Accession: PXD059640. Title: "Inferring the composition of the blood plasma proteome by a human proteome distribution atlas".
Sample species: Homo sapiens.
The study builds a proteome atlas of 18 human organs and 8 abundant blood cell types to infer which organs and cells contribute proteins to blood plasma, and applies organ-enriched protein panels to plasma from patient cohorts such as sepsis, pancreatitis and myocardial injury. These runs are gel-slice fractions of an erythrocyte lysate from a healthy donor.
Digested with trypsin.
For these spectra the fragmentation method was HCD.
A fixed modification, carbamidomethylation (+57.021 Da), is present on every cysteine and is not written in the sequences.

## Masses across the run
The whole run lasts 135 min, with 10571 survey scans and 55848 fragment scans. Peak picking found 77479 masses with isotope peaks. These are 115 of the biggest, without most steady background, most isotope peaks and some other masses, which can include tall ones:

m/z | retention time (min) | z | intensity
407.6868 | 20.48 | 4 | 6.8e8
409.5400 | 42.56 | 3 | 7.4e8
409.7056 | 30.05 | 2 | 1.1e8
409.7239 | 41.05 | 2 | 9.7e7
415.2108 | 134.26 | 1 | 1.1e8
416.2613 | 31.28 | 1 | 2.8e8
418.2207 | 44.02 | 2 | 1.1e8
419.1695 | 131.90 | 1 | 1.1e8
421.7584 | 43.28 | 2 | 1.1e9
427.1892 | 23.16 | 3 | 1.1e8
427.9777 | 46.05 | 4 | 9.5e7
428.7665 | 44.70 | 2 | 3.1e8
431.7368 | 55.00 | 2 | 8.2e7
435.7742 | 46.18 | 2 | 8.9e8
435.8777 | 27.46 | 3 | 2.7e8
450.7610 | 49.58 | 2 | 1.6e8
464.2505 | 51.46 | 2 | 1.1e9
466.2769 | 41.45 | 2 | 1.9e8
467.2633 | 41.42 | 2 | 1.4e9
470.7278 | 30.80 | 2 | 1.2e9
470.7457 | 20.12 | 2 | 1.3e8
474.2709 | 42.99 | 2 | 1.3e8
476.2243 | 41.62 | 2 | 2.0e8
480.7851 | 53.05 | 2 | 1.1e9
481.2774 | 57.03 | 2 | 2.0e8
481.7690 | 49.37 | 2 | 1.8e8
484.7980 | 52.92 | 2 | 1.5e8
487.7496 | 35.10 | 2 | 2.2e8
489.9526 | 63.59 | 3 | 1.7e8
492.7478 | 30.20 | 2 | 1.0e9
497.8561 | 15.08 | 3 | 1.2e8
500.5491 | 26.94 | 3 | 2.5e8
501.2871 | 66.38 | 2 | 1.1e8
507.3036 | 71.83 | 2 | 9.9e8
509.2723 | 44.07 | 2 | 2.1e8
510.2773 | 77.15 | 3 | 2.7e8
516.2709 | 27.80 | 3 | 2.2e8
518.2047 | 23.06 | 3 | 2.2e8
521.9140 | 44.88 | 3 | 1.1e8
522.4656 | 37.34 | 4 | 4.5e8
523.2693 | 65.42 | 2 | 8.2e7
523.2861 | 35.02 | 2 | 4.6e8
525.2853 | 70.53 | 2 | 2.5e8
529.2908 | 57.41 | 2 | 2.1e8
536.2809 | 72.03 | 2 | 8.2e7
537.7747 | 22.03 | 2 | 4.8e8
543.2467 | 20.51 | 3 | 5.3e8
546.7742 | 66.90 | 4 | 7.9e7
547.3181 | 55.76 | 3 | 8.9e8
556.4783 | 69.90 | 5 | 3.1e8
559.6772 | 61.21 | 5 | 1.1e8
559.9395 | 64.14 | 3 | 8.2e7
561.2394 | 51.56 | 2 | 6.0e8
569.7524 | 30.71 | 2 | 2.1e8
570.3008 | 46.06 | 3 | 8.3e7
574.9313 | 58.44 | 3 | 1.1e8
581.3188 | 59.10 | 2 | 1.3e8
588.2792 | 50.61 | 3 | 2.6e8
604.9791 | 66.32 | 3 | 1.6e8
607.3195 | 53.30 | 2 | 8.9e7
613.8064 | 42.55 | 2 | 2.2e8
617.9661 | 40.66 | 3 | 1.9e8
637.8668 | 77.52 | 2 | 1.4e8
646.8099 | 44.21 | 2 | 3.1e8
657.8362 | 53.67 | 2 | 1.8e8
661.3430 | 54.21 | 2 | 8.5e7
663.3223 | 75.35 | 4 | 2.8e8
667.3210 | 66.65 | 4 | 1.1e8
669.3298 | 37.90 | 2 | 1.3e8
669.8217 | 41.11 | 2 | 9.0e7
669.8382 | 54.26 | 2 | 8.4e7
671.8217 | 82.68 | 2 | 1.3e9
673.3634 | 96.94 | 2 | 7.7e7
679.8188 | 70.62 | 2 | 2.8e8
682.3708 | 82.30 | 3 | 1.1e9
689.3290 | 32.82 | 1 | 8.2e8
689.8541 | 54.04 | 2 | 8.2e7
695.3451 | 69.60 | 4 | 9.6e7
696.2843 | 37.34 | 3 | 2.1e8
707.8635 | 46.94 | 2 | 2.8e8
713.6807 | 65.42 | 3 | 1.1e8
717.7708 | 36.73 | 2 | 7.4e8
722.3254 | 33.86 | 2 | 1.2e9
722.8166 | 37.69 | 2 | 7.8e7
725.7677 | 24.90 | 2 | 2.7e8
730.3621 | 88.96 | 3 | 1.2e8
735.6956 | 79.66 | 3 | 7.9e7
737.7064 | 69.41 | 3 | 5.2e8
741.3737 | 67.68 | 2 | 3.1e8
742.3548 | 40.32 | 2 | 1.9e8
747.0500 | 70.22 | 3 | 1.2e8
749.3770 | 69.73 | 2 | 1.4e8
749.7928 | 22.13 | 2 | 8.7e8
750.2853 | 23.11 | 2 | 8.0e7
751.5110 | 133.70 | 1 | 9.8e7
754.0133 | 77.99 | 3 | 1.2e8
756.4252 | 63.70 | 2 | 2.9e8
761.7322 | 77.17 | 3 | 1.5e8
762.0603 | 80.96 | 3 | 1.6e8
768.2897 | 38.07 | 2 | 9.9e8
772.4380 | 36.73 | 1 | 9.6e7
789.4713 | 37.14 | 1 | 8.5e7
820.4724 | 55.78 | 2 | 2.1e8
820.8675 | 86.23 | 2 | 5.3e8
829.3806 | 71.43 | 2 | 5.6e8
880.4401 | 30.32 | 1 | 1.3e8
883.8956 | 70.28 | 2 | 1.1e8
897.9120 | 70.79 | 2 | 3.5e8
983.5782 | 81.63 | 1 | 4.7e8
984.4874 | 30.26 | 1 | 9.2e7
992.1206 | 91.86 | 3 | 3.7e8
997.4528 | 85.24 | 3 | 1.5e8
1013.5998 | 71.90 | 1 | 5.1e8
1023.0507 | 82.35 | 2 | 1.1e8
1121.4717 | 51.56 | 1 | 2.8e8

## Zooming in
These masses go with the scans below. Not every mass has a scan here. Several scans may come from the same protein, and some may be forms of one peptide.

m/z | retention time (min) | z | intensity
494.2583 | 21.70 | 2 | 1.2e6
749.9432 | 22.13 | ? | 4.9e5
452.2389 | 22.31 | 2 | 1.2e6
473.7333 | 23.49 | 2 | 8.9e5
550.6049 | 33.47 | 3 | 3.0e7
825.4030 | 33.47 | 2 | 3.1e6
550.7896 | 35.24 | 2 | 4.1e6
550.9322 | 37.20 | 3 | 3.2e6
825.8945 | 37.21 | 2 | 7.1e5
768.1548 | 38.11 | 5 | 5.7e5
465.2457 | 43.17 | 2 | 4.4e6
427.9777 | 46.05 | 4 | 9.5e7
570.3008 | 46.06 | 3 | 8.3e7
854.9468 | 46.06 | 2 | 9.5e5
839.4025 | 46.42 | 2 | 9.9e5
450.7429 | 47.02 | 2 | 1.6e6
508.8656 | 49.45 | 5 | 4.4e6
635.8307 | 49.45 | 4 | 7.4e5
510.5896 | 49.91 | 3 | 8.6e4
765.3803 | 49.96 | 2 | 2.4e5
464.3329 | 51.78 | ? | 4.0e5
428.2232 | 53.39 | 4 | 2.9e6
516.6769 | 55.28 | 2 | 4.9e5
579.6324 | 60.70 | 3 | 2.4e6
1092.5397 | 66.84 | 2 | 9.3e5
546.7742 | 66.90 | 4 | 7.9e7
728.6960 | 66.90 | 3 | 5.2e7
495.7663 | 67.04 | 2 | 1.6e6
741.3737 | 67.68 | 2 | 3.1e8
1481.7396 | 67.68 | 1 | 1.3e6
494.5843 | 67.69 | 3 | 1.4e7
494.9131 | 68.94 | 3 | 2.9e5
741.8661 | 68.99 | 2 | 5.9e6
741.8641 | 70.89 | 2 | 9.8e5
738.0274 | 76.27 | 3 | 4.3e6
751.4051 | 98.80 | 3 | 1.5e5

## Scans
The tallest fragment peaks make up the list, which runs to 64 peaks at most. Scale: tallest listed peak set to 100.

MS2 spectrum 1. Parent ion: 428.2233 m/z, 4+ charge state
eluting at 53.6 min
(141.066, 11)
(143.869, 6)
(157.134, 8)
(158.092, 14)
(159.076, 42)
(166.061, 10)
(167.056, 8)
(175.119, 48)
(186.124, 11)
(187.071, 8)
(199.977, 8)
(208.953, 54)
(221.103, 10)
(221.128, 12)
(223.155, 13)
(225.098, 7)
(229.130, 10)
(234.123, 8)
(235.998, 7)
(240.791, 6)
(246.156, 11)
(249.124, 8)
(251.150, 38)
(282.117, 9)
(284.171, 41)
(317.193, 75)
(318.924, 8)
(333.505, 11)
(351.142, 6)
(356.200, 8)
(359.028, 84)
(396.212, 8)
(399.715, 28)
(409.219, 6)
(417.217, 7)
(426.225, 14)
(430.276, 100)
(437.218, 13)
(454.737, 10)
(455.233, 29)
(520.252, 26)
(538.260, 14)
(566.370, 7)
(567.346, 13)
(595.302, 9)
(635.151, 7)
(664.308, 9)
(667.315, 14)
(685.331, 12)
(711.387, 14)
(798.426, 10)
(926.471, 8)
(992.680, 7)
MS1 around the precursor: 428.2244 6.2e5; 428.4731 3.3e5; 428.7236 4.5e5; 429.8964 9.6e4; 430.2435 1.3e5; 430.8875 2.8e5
Best candidate: N[Deamidated]AIHTFVQSGSHLAAR, probability 0.98
From: Catalase (CAT, P04040)
Interpreted peaks:
ion	m/z
y1-17	158.092
a2	159.076
y1	175.119
b2	187.071
int. TF-28	221.128
int. IH-28	223.155
int. SH	225.098
y2-17	229.130
y2	246.156
int. TF	249.124
int. IH	251.150
y5^2+	284.171
y3	317.193
y7^2+	356.200
y8^2+	399.715
a4	409.219
y4	430.276
b4	437.218
y9-18^2+	454.737
y9-17^2+	455.233
b5-18	520.252
b5	538.260
b6-18	667.315
b6	685.331
y7	711.387
y8	798.426
y9	926.471

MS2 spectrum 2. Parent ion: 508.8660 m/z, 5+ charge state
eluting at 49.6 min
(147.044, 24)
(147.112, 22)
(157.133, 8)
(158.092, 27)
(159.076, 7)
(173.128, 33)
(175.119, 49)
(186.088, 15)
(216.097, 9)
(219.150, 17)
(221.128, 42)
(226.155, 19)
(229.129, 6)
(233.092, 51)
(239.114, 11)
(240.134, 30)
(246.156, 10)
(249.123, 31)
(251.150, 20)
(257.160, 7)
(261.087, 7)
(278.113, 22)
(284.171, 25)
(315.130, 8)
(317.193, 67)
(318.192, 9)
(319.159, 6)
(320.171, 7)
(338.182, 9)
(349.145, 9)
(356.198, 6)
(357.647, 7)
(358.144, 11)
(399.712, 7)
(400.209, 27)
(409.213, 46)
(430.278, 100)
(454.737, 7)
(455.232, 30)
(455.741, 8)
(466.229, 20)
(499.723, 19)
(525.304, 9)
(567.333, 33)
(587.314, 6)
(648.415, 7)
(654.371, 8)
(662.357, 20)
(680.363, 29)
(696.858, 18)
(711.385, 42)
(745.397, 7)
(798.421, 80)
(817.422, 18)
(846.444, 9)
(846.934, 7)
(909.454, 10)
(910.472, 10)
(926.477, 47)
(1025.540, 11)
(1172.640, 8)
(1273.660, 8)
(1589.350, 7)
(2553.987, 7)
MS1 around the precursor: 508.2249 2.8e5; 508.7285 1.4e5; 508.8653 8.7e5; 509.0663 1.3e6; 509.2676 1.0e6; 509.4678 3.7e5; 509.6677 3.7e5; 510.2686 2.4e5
Compared with scan 1, the neutral mass is about 830.43 Da heavier. Shared peaks include that scan's y3, y4, y5^2+, y7, y7^2+, y8, y8^2+ and y9.
Best candidate: YNAEKPKN[Deamidated]AIHTFVQSGSHLAAR, probability 0.85
From: Catalase (CAT, P04040)
Interpreted peaks:
ion	m/z
y1-17	158.092
y1	175.119
int. NA	186.088
int. QS	216.097
int. TF-28	221.128
int. KP	226.155
y2-17	229.129
int. HT	239.114
y2	246.156
int. TF	249.123
int. IH	251.150
b2-17	261.087
b2	278.113
y5^2+	284.171
int. NAE	315.130
y3	317.193
int. SHL-18	320.171
int. SHL	338.182
b3	349.145
y7^2+	356.198
y8^2+	399.712
y4	430.278
y9-18^2+	454.737
y9-17^2+	455.232
int. PKN[Deamidated]AI	525.304
y5	567.333
y6	654.371
int. PKN[Deamidated]AIH	662.357
y13-18^2+	696.858
y7	711.385
y8	798.421
y16-18^2+	846.444
y16-17^2+	846.934
y9-17	909.454
y17-18^2+	910.472
y9	926.477
y10	1025.540
y12	1273.660

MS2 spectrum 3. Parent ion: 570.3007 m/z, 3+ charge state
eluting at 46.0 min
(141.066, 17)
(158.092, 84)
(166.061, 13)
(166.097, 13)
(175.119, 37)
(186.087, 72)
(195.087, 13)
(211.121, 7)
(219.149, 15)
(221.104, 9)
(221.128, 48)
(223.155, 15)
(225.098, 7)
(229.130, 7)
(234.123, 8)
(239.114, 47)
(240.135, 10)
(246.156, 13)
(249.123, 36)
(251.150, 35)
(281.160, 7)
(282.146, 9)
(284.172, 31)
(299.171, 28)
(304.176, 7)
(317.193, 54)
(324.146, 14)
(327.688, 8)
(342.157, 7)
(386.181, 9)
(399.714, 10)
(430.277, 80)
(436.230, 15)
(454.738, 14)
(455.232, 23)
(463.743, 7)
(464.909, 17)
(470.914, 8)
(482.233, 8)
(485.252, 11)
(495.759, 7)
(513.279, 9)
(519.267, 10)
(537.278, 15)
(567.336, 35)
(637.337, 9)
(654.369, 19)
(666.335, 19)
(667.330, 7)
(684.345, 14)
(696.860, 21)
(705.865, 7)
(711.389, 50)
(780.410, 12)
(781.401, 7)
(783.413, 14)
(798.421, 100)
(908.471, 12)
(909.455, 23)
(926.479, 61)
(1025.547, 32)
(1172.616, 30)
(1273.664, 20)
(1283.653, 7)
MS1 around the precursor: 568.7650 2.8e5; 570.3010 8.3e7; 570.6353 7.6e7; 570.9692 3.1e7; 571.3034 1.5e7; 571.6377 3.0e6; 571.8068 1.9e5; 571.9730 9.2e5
Against scan 1, this peptide measures about 0.98 Da lighter. Recurring here: that scan's y2, y3, y4, y5^2+, y7, y8, y8^2+ and y9. Moved by the same mass: scan 1's b2 to 186.087, b4 to 436.230, b5 to 537.278, b6 to 684.345.
Best candidate: NAIHTFVQSGSHLAAR, probability 0.99
From: Catalase (CAT, P04040)
Interpreted peaks:
ion	m/z
a2	158.092
y1	175.119
b2	186.087
int. HT-18	221.104
int. TF-28	221.128
int. IH-28	223.155
int. SH	225.098
y2-17	229.130
int. HT	239.114
y2	246.156
int. TF	249.123
int. IH	251.150
b3-18	281.160
b3-17	282.146
y5^2+	284.172
b3	299.171
y3	317.193
y6^2+	327.688
int. HTF	386.181
y8^2+	399.714
y4	430.277
b4	436.230
y9-18^2+	454.738
y9-17^2+	455.232
y9^2+	463.743
y13^3+	470.914
int. HTFV	485.252
y10^2+	513.279
b5-18	519.267
b5	537.278
y5	567.336
y12^2+	637.337
y6	654.369
b6-18	666.335
b6	684.345
b13^2+	696.860
y13^2+	705.865
y7	711.389
y8-18	780.410
y8-17	781.401
b7	783.413
y8	798.421
y9-18	908.471
y9-17	909.455
y9	926.479
y10	1025.547
y11	1172.616
y12	1273.664

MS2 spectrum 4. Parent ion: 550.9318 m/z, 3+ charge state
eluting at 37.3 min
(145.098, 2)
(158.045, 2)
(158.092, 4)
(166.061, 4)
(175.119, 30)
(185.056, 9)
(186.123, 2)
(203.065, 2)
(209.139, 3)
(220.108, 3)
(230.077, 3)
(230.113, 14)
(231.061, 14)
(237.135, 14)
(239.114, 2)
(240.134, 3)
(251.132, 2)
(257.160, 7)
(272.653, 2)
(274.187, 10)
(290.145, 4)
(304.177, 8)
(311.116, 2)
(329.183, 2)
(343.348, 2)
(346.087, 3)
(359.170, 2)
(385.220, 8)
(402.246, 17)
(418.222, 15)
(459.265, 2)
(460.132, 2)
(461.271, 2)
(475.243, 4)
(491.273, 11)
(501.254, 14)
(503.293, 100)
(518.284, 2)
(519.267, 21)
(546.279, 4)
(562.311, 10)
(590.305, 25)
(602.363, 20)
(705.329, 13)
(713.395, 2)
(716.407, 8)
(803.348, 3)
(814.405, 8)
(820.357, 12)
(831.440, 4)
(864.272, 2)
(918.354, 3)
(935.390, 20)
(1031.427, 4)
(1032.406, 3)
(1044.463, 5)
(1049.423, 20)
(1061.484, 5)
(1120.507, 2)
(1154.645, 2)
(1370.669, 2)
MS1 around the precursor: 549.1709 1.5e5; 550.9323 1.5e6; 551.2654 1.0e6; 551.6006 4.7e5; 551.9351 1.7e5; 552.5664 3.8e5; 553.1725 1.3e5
Best candidate: RFNTAN[Deamidated]DDNVTQVR, probability 0.99
From: Catalase (CAT, P04040)
Interpreted peaks:
ion	m/z
y1-17	158.092
y1	175.119
int. N[Deamidated]D-28	203.065
int. DN	230.077
int. TQ	230.113
int. N[Deamidated]D	231.061
b4-18^2+	251.132
y2-17	257.160
y2	274.187
b2	304.177
int. VTQ	329.183
int. N[Deamidated]DD	346.087
y3-17	385.220
y3	402.246
b3	418.222
int. N[Deamidated]DDN	460.132
a4	491.273
b4-18	501.254
y4	503.293
b4	519.267
a5	562.311
b5	590.305
y5	602.363
b6	705.329
y6	716.407
y7-17	814.405
b7	820.357
y7	831.440
b8-17	918.354
b8	935.390
b9-18	1031.427
b9-17	1032.406
y9-17	1044.463
b9	1049.423
y9	1061.484

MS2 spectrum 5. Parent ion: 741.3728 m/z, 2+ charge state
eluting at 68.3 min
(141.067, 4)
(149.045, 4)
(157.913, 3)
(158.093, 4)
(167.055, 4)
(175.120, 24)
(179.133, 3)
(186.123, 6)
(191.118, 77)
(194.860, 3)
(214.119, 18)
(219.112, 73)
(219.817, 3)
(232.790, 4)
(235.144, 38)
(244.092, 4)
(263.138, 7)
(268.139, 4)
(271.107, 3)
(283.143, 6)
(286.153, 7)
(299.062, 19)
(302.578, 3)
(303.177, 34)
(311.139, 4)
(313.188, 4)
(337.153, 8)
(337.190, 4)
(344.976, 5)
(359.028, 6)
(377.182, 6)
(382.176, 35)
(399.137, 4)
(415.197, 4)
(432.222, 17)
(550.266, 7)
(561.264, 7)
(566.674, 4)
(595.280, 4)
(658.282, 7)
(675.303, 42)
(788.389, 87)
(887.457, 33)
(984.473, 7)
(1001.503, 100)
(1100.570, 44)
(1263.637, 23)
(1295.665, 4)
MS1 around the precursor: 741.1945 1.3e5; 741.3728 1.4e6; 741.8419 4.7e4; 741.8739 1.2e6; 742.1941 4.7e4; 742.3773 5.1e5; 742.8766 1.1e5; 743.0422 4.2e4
Best candidate: AFYVNVLNEEQR, probability 0.99
From: Catalase (CAT, P04040)
Interpreted peaks:
ion	m/z
y1-17	158.093
y1	175.120
int. VN-28	186.123
a2	191.118
int. VN	214.119
b2	219.112
int. YV-28	235.144
int. NE	244.092
int. YV	263.138
int. FY-28	283.143
y2-17	286.153
y2	303.177
int. FY	311.139
int. VNV	313.188
int. YVN	377.182
b3	382.176
y3-17	415.197
y3	432.222
y4	561.264
b5	595.280
y5-17	658.282
y5	675.303
y6	788.389
y7	887.457
y8-17	984.473
y8	1001.503
y9	1100.570
y10	1263.637

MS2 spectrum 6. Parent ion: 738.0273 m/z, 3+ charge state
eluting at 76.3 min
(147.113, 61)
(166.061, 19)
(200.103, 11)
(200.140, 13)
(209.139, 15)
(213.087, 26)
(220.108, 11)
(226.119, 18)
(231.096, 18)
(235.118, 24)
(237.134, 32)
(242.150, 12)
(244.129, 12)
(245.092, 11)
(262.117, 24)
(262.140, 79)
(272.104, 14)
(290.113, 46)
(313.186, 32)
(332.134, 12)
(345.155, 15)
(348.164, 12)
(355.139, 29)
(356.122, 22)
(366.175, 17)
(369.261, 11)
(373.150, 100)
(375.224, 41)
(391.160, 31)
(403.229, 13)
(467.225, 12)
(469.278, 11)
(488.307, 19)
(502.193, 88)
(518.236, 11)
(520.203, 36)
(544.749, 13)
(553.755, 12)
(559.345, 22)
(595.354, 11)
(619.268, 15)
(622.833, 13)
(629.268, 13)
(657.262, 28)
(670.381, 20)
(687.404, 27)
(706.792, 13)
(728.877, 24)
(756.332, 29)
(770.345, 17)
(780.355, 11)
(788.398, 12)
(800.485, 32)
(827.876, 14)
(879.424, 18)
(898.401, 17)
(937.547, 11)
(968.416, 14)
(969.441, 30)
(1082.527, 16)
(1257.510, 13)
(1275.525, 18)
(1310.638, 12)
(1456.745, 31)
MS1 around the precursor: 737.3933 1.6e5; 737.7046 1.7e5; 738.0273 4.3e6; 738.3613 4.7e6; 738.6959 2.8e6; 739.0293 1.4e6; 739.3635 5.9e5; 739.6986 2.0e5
Best candidate: [Formyl]-NFTEVHPDYGSHIQALLDK, probability 0.85
From: Catalase (CAT, P04040)
Interpreted peaks:
ion	m/z
y1	147.113
int. QA	200.103
int. VH-28	209.139
int. PD	213.087
int. TE	231.096
int. HP	235.118
int. VH	237.134
int. IQ	242.150
y2-18	244.129
a2	262.117
y2	262.140
b2-18	272.104
b2	290.113
int. IQA	313.186
int. EVH-18	348.164
int. EVH	366.175
b3-18	373.150
y3	375.224
b3	391.160
int. TEVH	467.225
y8^2+	469.278
y4	488.307
b4-18	502.193
b4	520.203
y5	559.345
b5	619.268
y11^2+	622.833
b11-18^2+	629.268
int. PDYGSH	657.262
y6-17	670.381
y6	687.404
b12^2+	706.792
y13^2+	728.877
b6	756.332
y14-18^2+	788.398
y7	800.485
y8	937.547
b8	968.416
b11-18	1257.510
b11	1275.525
y13	1456.745

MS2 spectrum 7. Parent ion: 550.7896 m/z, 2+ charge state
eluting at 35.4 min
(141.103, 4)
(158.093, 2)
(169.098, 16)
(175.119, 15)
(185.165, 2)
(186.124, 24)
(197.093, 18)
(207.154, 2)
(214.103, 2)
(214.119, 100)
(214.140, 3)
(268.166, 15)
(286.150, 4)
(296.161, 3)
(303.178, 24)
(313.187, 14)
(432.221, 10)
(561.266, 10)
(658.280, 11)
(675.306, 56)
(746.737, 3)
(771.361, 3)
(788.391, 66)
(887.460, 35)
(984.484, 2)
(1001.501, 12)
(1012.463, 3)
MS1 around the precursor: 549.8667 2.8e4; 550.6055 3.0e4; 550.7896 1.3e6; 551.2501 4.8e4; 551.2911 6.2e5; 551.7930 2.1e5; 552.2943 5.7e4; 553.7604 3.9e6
Against scan 5, the neutral mass is about 381.17 Da lighter. Recurring here: scan 5's y1, y2, y3, y4, y5, y6, y7 and y8. Shifted by that mass: scan 5's b5 to 214.119 (b2 here).
Best candidate: VNVLNEEQR, probability 0.99
From: Catalase (CAT, P04040)
Interpreted peaks:
ion	m/z
y1-17	158.093
y1	175.119
a2	186.124
b2-17	197.093
b2	214.119
y2-17	286.150
b3-17	296.161
y2	303.178
b3	313.187
y3	432.221
y4	561.266
y5-17	658.280
y5	675.306
y6-17	771.361
y6	788.391
y7	887.460
y8-17	984.484
y8	1001.501

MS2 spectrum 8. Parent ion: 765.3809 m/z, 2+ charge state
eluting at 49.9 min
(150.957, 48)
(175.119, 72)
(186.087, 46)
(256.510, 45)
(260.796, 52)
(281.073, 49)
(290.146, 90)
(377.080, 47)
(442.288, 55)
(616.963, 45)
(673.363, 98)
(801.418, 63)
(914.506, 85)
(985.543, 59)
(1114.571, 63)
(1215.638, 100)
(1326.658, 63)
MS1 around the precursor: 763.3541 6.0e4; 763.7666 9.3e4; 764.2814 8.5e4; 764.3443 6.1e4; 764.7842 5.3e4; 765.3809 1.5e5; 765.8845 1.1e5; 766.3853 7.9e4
Best candidate: GQETEALQEQLQR, probability 0.99
From: Rab-interacting lysosomal protein (RILP, Q96NA2)
Interpreted peaks:
ion	m/z
y1	175.119
b2	186.087
y5	673.363
y6	801.418
y7	914.506
y8	985.543
y9	1114.571
y10	1215.638
y11-18	1326.658

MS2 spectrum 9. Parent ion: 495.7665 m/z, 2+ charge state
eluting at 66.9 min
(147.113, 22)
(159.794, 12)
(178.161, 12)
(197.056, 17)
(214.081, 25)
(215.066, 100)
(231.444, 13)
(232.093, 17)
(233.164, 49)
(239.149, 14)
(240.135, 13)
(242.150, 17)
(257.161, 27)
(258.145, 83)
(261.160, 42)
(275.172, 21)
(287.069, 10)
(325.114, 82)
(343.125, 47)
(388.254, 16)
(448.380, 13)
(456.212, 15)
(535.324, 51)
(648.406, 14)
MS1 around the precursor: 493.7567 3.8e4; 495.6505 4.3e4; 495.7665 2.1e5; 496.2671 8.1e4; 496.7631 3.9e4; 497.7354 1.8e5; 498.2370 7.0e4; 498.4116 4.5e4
Best candidate: [Formyl]-DAQIFIQK, probability 0.45; alternatively [Formyl]-DAQLFIQK, probability 0.45
I/L variants: identical fragment masses.
From: Catalase (CAT, P04040)
Interpreted peaks for the leading candidate:
ion	m/z
y1	147.113
b2-18	197.056
b2	215.066
int. IF-28	233.164
int. QI	242.150
y2-18	257.161
y2-17	258.145
int. IF	261.160
y2	275.172
b3-18	325.114
b3	343.125
y3	388.254
b4	456.212
y4	535.324
y5	648.406

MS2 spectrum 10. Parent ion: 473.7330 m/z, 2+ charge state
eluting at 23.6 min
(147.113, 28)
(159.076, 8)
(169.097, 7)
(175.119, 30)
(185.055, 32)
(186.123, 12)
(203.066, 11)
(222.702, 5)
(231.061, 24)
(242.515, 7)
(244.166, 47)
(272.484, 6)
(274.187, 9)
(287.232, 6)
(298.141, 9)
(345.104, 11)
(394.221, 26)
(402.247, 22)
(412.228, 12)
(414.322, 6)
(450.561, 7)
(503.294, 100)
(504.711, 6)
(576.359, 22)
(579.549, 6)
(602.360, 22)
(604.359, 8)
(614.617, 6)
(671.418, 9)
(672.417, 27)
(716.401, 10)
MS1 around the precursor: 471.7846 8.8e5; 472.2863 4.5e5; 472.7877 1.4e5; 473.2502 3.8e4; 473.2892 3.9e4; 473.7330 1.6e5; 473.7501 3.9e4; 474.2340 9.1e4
Compared with scan 4, this peptide measures about 704.32 Da lighter. The peaks in common include scan 4's y1, y2, y3, y4, y5 and y6. Shifted by that mass: that scan's b8 to 231.061 (b2 here), b9 to 345.104 (b3 here).
Best candidate: DDNVTQVR, probability 0.99
From: Catalase (CAT, P04040)
Interpreted peaks:
ion	m/z
y1	175.119
a2	203.066
b2	231.061
y2	274.187
b3	345.104
y3	402.247
y4	503.294
y5	602.360
y6	716.401

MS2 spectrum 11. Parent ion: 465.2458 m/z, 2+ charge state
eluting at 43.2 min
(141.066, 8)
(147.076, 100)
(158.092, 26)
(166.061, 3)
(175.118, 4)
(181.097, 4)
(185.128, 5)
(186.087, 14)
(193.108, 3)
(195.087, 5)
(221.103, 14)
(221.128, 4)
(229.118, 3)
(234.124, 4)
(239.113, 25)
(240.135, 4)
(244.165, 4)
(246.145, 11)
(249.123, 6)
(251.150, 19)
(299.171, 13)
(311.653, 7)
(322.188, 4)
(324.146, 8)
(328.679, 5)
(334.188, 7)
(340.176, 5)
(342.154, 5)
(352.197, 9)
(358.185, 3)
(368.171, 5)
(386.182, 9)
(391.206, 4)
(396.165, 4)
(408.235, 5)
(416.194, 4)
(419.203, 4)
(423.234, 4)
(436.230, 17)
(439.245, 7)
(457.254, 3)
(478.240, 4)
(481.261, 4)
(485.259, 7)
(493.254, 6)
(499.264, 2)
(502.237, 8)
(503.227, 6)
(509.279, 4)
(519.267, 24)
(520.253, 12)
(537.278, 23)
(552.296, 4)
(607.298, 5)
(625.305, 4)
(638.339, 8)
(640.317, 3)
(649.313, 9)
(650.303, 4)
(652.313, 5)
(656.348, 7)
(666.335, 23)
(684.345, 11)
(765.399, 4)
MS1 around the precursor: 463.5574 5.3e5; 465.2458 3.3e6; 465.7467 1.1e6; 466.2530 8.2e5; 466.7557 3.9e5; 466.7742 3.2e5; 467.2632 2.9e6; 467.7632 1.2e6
Relative to scan 3, the neutral mass is about 779.40 Da lighter. The peaks in common include scan 3's b2, b3, b4, b5 and b6. Shifted by that mass: scan 3's y9 to 147.076 (y1 here), y10 to 246.145 (y2 here).
Best candidate: NAIHTFVQ, probability 0.99
From: Catalase (CAT, P04040)
Interpreted peaks:
ion	m/z
y1	147.076
a2	158.092
int. AI	185.128
b2	186.087
int. HT-18	221.103
int. TF-28	221.128
y2-17	229.118
int. HT	239.113
y2	246.145
int. TF	249.123
int. IH	251.150
b3	299.171
int. AIH	322.188
int. IHT-18	334.188
int. IHT	352.197
int. HTF-18	368.171
int. HTF	386.182
a4	408.235
b4-17	419.203
int. AIHT	423.234
b4	436.230
int. IHTF	499.264
a5	509.279
b5-18	519.267
b5-17	520.253
b5	537.278
a6	656.348
b6-18	666.335
b6	684.345
b7-18	765.399

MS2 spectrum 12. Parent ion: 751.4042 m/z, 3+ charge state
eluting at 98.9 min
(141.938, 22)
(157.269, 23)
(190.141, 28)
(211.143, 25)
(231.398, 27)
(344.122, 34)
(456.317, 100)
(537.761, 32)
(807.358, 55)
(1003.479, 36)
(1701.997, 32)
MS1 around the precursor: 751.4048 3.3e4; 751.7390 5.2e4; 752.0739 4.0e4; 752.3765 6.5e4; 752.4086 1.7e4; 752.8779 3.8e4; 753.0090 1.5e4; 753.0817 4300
Best candidate: [Gln->pyro-Glu]-QISQEHTPVALEAYFVPLVK, probability 0.60
From: Serine/threonine-protein phosphatase 2A 65 kDa regulatory subunit A beta isoform (PPP2R1B, P30154), if the peptide is right
Interpreted peaks:
ion	m/z
int. PL	211.143
y4	456.317
b10^2+	537.761
b7	807.358
b9	1003.479

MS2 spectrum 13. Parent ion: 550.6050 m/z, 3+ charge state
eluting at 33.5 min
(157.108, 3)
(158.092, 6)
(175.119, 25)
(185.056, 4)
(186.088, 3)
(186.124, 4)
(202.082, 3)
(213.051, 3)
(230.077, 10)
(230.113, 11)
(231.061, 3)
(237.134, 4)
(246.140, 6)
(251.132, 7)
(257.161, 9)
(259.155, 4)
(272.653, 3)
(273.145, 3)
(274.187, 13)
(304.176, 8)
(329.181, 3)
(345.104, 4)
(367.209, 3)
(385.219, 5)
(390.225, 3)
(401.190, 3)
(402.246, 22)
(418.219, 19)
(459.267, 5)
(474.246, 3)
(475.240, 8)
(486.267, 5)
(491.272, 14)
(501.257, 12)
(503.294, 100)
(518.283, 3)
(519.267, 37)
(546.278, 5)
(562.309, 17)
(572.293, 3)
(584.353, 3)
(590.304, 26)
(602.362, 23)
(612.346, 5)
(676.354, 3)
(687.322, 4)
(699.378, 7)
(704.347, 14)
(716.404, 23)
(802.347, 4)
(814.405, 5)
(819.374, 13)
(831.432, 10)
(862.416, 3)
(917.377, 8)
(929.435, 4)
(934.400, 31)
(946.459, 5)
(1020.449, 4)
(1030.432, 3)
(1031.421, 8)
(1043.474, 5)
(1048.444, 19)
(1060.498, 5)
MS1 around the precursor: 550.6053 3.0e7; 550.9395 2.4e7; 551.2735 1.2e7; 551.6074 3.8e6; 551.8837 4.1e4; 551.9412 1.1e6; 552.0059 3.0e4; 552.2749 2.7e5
Compared with scan 4, this peptide measures about 0.98 Da lighter. Recurring here: that scan's b5, y1, y2, y3, y4, y5, y6 and y7. Moved by the same mass: that scan's b6 to 704.347, b7 to 819.374, b8 to 934.400, b9 to 1048.444, y9 to 1060.498.
Best candidate: RFNTANDDNVTQVR, probability 0.99
From: Catalase (CAT, P04040)
Interpreted peaks:
ion	m/z
y1-18	157.108
y1-17	158.092
y1	175.119
int. AN	186.088
int. ND-28	202.082
int. ND	230.077
int. TQ	230.113
int. DD	231.061
b4-18^2+	251.132
y2-17	257.161
y2	274.187
b2	304.176
int. VTQ	329.181
int. NDD	345.104
y3-17	385.219
a3	390.225
b3-17	401.190
y3	402.246
b3	418.219
y4-17	486.267
a4	491.272
b4-18	501.257
y4	503.294
b4	519.267
a5	562.309
b5-18	572.293
y5-18	584.353
b5	590.304
y5	602.362
a6	676.354
b6-17	687.322
y6-17	699.378
b6	704.347
y6	716.404
b7-17	802.347
y7-17	814.405
b7	819.374
y7	831.432
b8-17	917.377
y8-17	929.435
b8	934.400
y8	946.459
a9	1020.449
b9-18	1030.432
b9-17	1031.421
y9-17	1043.474
b9	1048.444
y9	1060.498

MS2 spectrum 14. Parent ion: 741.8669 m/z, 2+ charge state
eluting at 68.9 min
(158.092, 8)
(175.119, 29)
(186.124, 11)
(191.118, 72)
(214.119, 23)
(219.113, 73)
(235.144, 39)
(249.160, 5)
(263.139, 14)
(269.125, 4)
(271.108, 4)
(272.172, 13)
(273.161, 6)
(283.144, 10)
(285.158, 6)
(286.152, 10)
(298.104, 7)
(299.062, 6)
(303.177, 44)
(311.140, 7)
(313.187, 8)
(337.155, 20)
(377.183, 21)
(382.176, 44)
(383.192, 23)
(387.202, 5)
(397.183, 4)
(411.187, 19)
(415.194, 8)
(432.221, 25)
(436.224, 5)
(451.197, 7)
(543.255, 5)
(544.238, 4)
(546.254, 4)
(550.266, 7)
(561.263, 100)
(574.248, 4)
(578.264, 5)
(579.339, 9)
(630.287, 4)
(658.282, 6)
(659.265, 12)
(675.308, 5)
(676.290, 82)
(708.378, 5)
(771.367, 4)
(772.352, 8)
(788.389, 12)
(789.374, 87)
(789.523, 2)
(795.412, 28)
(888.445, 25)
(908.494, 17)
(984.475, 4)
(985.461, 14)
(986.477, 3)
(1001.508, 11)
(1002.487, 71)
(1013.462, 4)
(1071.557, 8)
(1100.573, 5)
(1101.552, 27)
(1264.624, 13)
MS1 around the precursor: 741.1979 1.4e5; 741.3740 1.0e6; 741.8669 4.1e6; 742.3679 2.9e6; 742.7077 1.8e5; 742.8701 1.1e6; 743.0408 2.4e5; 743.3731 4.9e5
Relative to scan 5, this peptide measures about 0.99 Da heavier. The peaks in common include that scan's b2, b3, y1, y2, y3 and y4. Moved by the same mass: that scan's y5 to 676.290, y6 to 789.374, y7 to 888.445, y8 to 1002.487, y9 to 1101.552.
Best candidate: AFYVNVLN[Deamidated]EEQR, probability 0.99
From: Catalase (CAT, P04040)
Interpreted peaks:
ion	m/z
y1-17	158.092
y1	175.119
int. VN-28	186.124
a2	191.118
int. VN	214.119
b2	219.113
int. YV-28	235.144
int. YV	263.139
int. FY-28	283.144
y2-17	286.152
y2	303.177
int. FY	311.140
int. VNV	313.187
int. YVN	377.183
b3	382.176
y3-17	415.194
y3	432.221
y4-18	543.255
y4-17	544.238
y4	561.263
b5-17	578.264
y5-18	658.282
y5-17	659.265
y5	676.290
y6-18	771.367
y6-17	772.352
y6	789.374
y7	888.445
y8-18	984.475
y8-17	985.461
y8	1002.487
y9	1101.552
y10	1264.624

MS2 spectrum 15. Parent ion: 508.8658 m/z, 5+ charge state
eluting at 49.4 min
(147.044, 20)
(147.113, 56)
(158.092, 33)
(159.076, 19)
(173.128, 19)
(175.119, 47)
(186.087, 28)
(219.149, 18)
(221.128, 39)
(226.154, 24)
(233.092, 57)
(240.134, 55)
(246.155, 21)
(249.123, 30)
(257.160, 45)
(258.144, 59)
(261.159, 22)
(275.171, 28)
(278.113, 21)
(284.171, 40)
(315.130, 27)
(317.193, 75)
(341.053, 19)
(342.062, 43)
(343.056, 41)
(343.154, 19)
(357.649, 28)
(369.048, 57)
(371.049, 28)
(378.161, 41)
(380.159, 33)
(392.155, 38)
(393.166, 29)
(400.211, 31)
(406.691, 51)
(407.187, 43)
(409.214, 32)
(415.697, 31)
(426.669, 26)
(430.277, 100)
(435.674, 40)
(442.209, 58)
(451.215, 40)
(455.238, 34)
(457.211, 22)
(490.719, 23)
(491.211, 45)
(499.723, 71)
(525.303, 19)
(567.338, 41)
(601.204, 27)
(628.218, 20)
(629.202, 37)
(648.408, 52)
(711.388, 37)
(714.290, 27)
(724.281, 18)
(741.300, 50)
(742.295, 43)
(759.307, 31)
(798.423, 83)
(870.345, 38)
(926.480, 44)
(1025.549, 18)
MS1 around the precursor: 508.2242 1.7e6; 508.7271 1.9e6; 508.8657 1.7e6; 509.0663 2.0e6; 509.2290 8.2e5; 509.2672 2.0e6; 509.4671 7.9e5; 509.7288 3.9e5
The same precursor as scan 2 and at about the same time. The peaks in common include that scan's y3, y4, y5, y5^2+, y7, y8, y9 and y10.
Best candidate: YNAEKPKN[Deamidated]AIHTFVQSGSHLAAR, probability 0.75; alternatively YN[Deamidated]AEKPKNAIHTFVQSGSHLAAR, probability 0.10
From: Catalase (CAT, P04040)
Interpreted peaks for the leading candidate:
ion	m/z
y1-17	158.092
y1	175.119
y2	246.155
b2	278.113
y5^2+	284.171
int. NAE	315.130
y3	317.193
y4	430.277
int. PKN[Deamidated]AI	525.303
y5	567.338
y7	711.388
y8	798.423
y9	926.480
y10	1025.549

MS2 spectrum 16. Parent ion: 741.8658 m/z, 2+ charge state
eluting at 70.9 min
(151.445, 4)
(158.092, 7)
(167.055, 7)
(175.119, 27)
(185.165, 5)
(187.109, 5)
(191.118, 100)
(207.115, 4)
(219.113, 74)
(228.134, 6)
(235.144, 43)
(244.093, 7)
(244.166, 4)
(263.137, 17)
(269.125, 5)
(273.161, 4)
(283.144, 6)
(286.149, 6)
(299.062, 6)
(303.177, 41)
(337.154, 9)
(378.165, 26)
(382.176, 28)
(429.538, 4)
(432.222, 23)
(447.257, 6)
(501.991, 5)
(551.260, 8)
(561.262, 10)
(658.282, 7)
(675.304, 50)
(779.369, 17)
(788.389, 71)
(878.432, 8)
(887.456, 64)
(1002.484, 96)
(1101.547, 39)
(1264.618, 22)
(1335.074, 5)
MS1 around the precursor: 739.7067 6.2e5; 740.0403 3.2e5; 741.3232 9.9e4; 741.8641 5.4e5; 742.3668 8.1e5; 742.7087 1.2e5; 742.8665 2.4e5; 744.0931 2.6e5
Same precursor as scan 14, but 2 min later. A modification may sit on another residue here, which would move the fragments between the two sites. Recurring here: that scan's b3, y1, y2, y3, y4, y8, y9 and y10.
Best candidate: AFYVN[Deamidated]VLNEEQR, probability 0.99
From: Catalase (CAT, P04040)
Interpreted peaks:
ion	m/z
y1-17	158.092
y1	175.119
a2	191.118
b2	219.113
int. LN	228.134
int. YV-28	235.144
int. NE	244.093
int. YV	263.137
y2-17	286.149
y2	303.177
int. YVN[Deamidated]	378.165
b3	382.176
y3	432.222
y4	561.262
y5-17	658.282
y5	675.304
y6	788.389
y7	887.456
y8	1002.484
y9	1101.547
y10	1264.618

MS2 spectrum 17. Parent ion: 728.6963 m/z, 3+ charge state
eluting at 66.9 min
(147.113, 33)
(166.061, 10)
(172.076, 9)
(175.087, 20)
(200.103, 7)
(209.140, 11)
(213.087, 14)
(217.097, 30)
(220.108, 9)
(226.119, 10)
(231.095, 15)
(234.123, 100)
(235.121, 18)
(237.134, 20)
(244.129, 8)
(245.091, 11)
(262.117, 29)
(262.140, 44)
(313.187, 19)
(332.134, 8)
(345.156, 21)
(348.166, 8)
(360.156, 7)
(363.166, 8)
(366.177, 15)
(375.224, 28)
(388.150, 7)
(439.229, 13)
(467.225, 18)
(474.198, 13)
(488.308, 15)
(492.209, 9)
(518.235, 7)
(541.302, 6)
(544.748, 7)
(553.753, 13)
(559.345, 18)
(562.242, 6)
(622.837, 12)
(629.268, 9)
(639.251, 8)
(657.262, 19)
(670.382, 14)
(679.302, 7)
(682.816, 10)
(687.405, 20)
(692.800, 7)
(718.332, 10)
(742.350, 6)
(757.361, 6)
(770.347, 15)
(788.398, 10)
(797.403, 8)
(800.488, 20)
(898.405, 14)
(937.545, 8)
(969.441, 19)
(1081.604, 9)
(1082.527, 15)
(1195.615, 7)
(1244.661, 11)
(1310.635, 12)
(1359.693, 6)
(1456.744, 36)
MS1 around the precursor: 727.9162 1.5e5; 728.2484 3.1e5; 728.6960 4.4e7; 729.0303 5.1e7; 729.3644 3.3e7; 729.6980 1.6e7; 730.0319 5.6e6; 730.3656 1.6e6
Relative to scan 6, the neutral mass is about 27.99 Da lighter. Shared peaks include that scan's y3, y4, y5, y6, y7, y8, y11^2+ and y13. Shifted by that mass, divided by the ion's charge: scan 6's b2 to 262.117, b3 to 363.166, b4 to 492.209, b12^2+ to 692.800.
Best candidate: NFTEVHPDYGSHIQALLDK, probability 0.99
From: Catalase (CAT, P04040)
Interpreted peaks:
ion	m/z
y1	147.113
int. QA	200.103
int. VH-28	209.140
int. PD	213.087
int. TE	231.095
a2	234.123
int. HP	235.121
int. VH	237.134
y2-18	244.129
b2-17	245.091
b2	262.117
y2	262.140
int. IQA	313.187
b3-18	345.156
int. EVH-18	348.166
b3	363.166
int. EVH	366.177
y3	375.224
int. TEVH	467.225
b4-18	474.198
y4	488.308
b4	492.209
y10^2+	541.302
y5	559.345
y11^2+	622.837
int. PDYGSH	657.262
y6-17	670.382
y6	687.405
b12^2+	692.800
y14-18^2+	788.398
y14^2+	797.403
y7	800.488
y8	937.545
y10	1081.604
y11	1244.661
y12	1359.693
y13	1456.744

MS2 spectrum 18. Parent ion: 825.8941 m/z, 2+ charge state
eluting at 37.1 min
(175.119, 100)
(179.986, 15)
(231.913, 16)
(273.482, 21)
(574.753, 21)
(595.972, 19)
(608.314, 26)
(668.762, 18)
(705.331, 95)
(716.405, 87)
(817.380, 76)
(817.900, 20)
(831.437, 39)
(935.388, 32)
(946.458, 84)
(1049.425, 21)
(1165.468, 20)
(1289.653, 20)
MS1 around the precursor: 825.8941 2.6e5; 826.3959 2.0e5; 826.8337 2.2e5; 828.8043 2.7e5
The same neutral mass as scan 4, at another charge and at about the same time. Recurring here: scan 4's b6, b8, b9, y1, y6 and y7.
Best candidate: RFNTAN[Deamidated]DDNVTQVR, probability 0.90
From: Catalase (CAT, P04040)
Interpreted peaks:
ion	m/z
y1	175.119
b10^2+	574.753
b6	705.331
y6	716.405
precursor-17^2+	817.380
y7	831.437
b8	935.388
y8	946.458
b9	1049.425

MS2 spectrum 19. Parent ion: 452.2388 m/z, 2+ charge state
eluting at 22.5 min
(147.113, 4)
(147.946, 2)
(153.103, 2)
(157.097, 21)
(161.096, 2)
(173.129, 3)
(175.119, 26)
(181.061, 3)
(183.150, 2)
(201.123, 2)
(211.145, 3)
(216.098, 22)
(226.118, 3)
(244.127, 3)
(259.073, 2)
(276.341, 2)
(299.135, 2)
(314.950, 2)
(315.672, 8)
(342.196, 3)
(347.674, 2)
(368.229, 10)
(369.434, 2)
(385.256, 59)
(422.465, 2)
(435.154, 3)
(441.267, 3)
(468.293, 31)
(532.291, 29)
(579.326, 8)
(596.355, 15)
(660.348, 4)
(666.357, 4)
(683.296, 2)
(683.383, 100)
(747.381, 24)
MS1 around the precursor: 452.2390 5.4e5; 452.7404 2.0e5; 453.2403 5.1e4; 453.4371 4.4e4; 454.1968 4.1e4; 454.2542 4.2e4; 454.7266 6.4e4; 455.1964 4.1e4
Best candidate: GVSQM[Oxidation]PLR, probability 0.99
From: Bifunctional purine biosynthesis protein ATIC (ATIC, P31939)
Interpreted peaks:
ion	m/z
b2	157.097
y1	175.119
int. PL-28	183.150
int. PL	211.145
int. SQ	216.098
b3-18	226.118
b3	244.127
y3-17	368.229
y3	385.256
y4-64	468.293
y4	532.291
y5-64	596.355
y5	660.348
y6-64	683.383
y6	747.381

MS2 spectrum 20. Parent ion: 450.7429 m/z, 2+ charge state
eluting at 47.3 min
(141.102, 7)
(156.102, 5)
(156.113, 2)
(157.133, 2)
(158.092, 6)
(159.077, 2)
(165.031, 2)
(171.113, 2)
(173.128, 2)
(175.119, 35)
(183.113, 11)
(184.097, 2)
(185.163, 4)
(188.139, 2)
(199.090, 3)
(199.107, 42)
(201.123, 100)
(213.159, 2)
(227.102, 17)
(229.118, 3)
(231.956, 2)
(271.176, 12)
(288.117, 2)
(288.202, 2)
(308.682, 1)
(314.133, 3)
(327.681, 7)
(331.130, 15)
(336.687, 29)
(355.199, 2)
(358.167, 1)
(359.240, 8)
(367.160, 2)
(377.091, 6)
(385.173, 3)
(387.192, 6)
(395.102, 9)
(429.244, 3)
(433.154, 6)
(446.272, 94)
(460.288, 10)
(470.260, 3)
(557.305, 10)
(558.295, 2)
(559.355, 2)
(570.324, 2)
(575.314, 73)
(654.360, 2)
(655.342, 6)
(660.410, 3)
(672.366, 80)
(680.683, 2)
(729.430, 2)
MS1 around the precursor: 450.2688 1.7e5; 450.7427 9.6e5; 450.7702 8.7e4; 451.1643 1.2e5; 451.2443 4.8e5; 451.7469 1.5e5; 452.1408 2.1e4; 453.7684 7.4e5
Best candidate: DLPESALR, probability 0.99
From: Bifunctional purine biosynthesis protein ATIC (ATIC, P31939)
Interpreted peaks:
ion	m/z
y1-17	158.092
int. SA	159.077
y1	175.119
int. PE-28	199.107
a2	201.123
int. PE	227.102
b2	229.118
y2-17	271.176
int. ESA	288.117
y2	288.202
int. PES	314.133
y6-18^2+	327.681
y6^2+	336.687
y3	359.240
int. PESA	385.173
y4-17	429.244
y4	446.272
y5-18	557.305
y5	575.314
y6-18	654.360
y6-17	655.342
y6	672.366

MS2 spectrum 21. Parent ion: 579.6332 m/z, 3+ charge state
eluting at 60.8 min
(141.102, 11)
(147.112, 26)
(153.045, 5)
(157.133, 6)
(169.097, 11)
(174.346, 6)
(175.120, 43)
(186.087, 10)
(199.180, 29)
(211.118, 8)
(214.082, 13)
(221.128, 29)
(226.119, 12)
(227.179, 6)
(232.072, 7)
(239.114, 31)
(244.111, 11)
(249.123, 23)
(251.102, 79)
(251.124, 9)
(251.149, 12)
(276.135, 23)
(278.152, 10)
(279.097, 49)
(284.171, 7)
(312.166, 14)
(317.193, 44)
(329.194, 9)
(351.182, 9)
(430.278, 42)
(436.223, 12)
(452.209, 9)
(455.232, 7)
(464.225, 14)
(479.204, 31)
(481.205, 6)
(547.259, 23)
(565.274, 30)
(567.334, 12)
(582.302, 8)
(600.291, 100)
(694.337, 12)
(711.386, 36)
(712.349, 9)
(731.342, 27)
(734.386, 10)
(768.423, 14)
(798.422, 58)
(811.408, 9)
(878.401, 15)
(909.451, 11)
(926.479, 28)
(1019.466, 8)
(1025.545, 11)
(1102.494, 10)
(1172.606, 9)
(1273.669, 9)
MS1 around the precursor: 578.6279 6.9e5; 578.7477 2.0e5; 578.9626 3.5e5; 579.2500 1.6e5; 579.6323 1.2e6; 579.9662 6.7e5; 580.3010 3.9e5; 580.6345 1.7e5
Relative to scan 3, the neutral mass is about 28.00 Da heavier. Shared peaks include that scan's y5, y5^2+, y7, y8, y9, y10, y11 and y12. Shifted by that mass: that scan's b2 to 214.082, b4 to 464.225, b5 to 565.274, b6 to 712.349, b7 to 811.408.
Best candidate: [Formyl]-NAIHTFVQSGSHLAAR, probability 0.90
From: Catalase (CAT, P04040)
Interpreted peaks:
ion	m/z
y1	175.120
a2	186.087
b2	214.082
y5^2+	284.171
y3	317.193
y4	430.278
y9-17^2+	455.232
b4	464.225
b5-18	547.259
b5	565.274
y5	567.334
b6-18	694.337
y7	711.386
b6	712.349
y8	798.422
b7	811.408
y9-17	909.451
y9	926.479
y10	1025.545
y11	1172.606
y12	1273.669

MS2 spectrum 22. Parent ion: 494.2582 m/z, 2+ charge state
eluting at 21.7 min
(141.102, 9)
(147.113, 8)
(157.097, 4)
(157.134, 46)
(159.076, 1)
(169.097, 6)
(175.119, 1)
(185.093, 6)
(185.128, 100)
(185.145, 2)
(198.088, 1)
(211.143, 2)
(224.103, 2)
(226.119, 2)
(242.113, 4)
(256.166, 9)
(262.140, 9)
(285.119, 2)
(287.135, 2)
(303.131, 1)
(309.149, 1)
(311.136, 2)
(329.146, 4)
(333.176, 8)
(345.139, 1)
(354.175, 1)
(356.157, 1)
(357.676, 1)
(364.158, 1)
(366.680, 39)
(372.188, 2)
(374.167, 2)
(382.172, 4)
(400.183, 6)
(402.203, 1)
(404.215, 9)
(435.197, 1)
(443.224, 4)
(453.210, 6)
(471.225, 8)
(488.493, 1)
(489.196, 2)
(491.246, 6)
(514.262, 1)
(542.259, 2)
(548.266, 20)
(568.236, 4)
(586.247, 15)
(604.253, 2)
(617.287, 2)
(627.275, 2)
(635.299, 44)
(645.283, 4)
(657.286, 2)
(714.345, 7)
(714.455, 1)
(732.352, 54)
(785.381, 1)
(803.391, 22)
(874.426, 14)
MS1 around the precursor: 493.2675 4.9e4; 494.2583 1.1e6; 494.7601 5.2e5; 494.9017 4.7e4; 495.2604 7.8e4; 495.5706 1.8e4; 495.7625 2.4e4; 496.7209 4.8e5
Best candidate: IAAPSGSAADK, probability 0.99
From: Bifunctional purine biosynthesis protein ATIC (ATIC, P31939)
Interpreted peaks:
ion	m/z
int. AP-28	141.102
y1	147.113
int. PS-28	157.097
a2	157.134
int. SA	159.076
int. AP	169.097
int. PS	185.093
b2	185.128
int. PSG-18	224.103
int. PSG	242.113
b3	256.166
y2	262.140
int. GSAA	287.135
int. SGSA	303.131
y7-18^2+	309.149
int. PSGS	329.146
y3	333.176
int. SAAD	345.139
y8-18^2+	357.676
y8^2+	366.680
int. PSGSA	400.183
y4	404.215
y5	491.246
y6	548.266
y7-18	617.287
y7	635.299
y8-18	714.345
y8	732.352
y9-18	785.381
y9	803.391
y10	874.426

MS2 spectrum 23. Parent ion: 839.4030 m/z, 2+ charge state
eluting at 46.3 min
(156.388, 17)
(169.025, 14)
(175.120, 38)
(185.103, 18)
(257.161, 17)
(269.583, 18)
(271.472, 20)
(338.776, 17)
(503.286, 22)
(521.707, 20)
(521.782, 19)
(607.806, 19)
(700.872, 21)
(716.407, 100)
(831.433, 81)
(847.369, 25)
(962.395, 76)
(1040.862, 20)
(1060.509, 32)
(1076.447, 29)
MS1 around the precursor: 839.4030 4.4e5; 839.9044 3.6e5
Relative to scan 13, the neutral mass is about 28.00 Da heavier. Shared peaks include scan 13's y1, y4, y6, y7 and y9. Moved by the same mass: that scan's b7 to 847.369, b8 to 962.395, b9 to 1076.447.
Best candidate: [Formyl]-RFNTANDDNVTQVR, probability 0.80
From: Catalase (CAT, P04040), if the peptide is right
Interpreted peaks:
ion	m/z
y1	175.120
b1	185.103
y2-17	257.161
y4	503.286
y6	716.407
y7	831.433
b7	847.369
b8	962.395
y9	1060.509
b9	1076.447

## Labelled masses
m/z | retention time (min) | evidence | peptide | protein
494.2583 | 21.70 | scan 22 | IAAPSGSAADK | ATIC
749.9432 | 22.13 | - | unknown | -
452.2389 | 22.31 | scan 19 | GVSQM[Oxidation]PLR | ATIC
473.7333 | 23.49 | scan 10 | DDNVTQVR | CAT
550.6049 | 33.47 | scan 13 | RFNTANDDNVTQVR | CAT
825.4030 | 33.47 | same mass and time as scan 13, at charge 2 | RFNTANDDNVTQVR | CAT
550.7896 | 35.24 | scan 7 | VNVLNEEQR | CAT
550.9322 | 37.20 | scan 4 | RFNTAN[Deamidated]DDNVTQVR | CAT
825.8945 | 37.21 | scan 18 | RFNTAN[Deamidated]DDNVTQVR | CAT
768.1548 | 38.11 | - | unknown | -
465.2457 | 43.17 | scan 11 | NAIHTFVQ | CAT
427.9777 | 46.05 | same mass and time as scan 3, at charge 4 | NAIHTFVQSGSHLAAR | CAT
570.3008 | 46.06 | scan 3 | NAIHTFVQSGSHLAAR | CAT
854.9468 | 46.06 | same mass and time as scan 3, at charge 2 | NAIHTFVQSGSHLAAR | CAT
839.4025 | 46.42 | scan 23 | [Formyl]-RFNTANDDNVTQVR (uncertain) | CAT, if the peptide is right
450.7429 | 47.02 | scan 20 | DLPESALR | ATIC
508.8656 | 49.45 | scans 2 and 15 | YNAEKPKN[Deamidated]AIHTFVQSGSHLAAR | CAT
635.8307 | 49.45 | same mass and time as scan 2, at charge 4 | YNAEKPKN[Deamidated]AIHTFVQSGSHLAAR | CAT
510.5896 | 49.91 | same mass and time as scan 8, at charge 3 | GQETEALQEQLQR | RILP
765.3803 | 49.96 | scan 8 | GQETEALQEQLQR | RILP
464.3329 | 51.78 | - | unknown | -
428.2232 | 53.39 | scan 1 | N[Deamidated]AIHTFVQSGSHLAAR | CAT
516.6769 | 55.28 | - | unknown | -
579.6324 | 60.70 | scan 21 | [Formyl]-NAIHTFVQSGSHLAAR | CAT
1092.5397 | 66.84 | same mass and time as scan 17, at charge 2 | NFTEVHPDYGSHIQALLDK | CAT
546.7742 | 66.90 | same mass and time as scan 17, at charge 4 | NFTEVHPDYGSHIQALLDK | CAT
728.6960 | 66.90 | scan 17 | NFTEVHPDYGSHIQALLDK | CAT
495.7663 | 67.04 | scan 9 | [Formyl]-DAQIFIQK (I or L uncertain) | CAT
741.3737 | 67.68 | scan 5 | AFYVNVLNEEQR | CAT
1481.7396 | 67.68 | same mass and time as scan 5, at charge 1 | AFYVNVLNEEQR | CAT
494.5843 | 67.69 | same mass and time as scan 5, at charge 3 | AFYVNVLNEEQR | CAT
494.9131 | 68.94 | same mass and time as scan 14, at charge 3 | AFYVNVLN[Deamidated]EEQR | CAT
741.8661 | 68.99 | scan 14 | AFYVNVLN[Deamidated]EEQR | CAT
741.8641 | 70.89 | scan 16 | AFYVN[Deamidated]VLNEEQR | CAT
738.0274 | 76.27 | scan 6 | [Formyl]-NFTEVHPDYGSHIQALLDK | CAT
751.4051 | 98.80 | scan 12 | [Gln->pyro-Glu]-QISQEHTPVALEAYFVPLVK (uncertain) | PPP2R1B, if the peptide is right

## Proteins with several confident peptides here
- Scans 1, 2, 3, 4, 5, 6, 7, 9, 10, 11, 13, 14, 15, 16, 17, 18 and 21: 9 peptides of Catalase (CAT, P04040). These scans cover residues 431-456, 469-476 and 481-522 of its 527 residues. Scan 23 may belong here too.
- Scans 19, 20 and 22: 3 peptides of Bifunctional purine biosynthesis protein ATIC (ATIC, P31939). These scans cover residues 200-207, 409-416 and 559-569 of its 592 residues.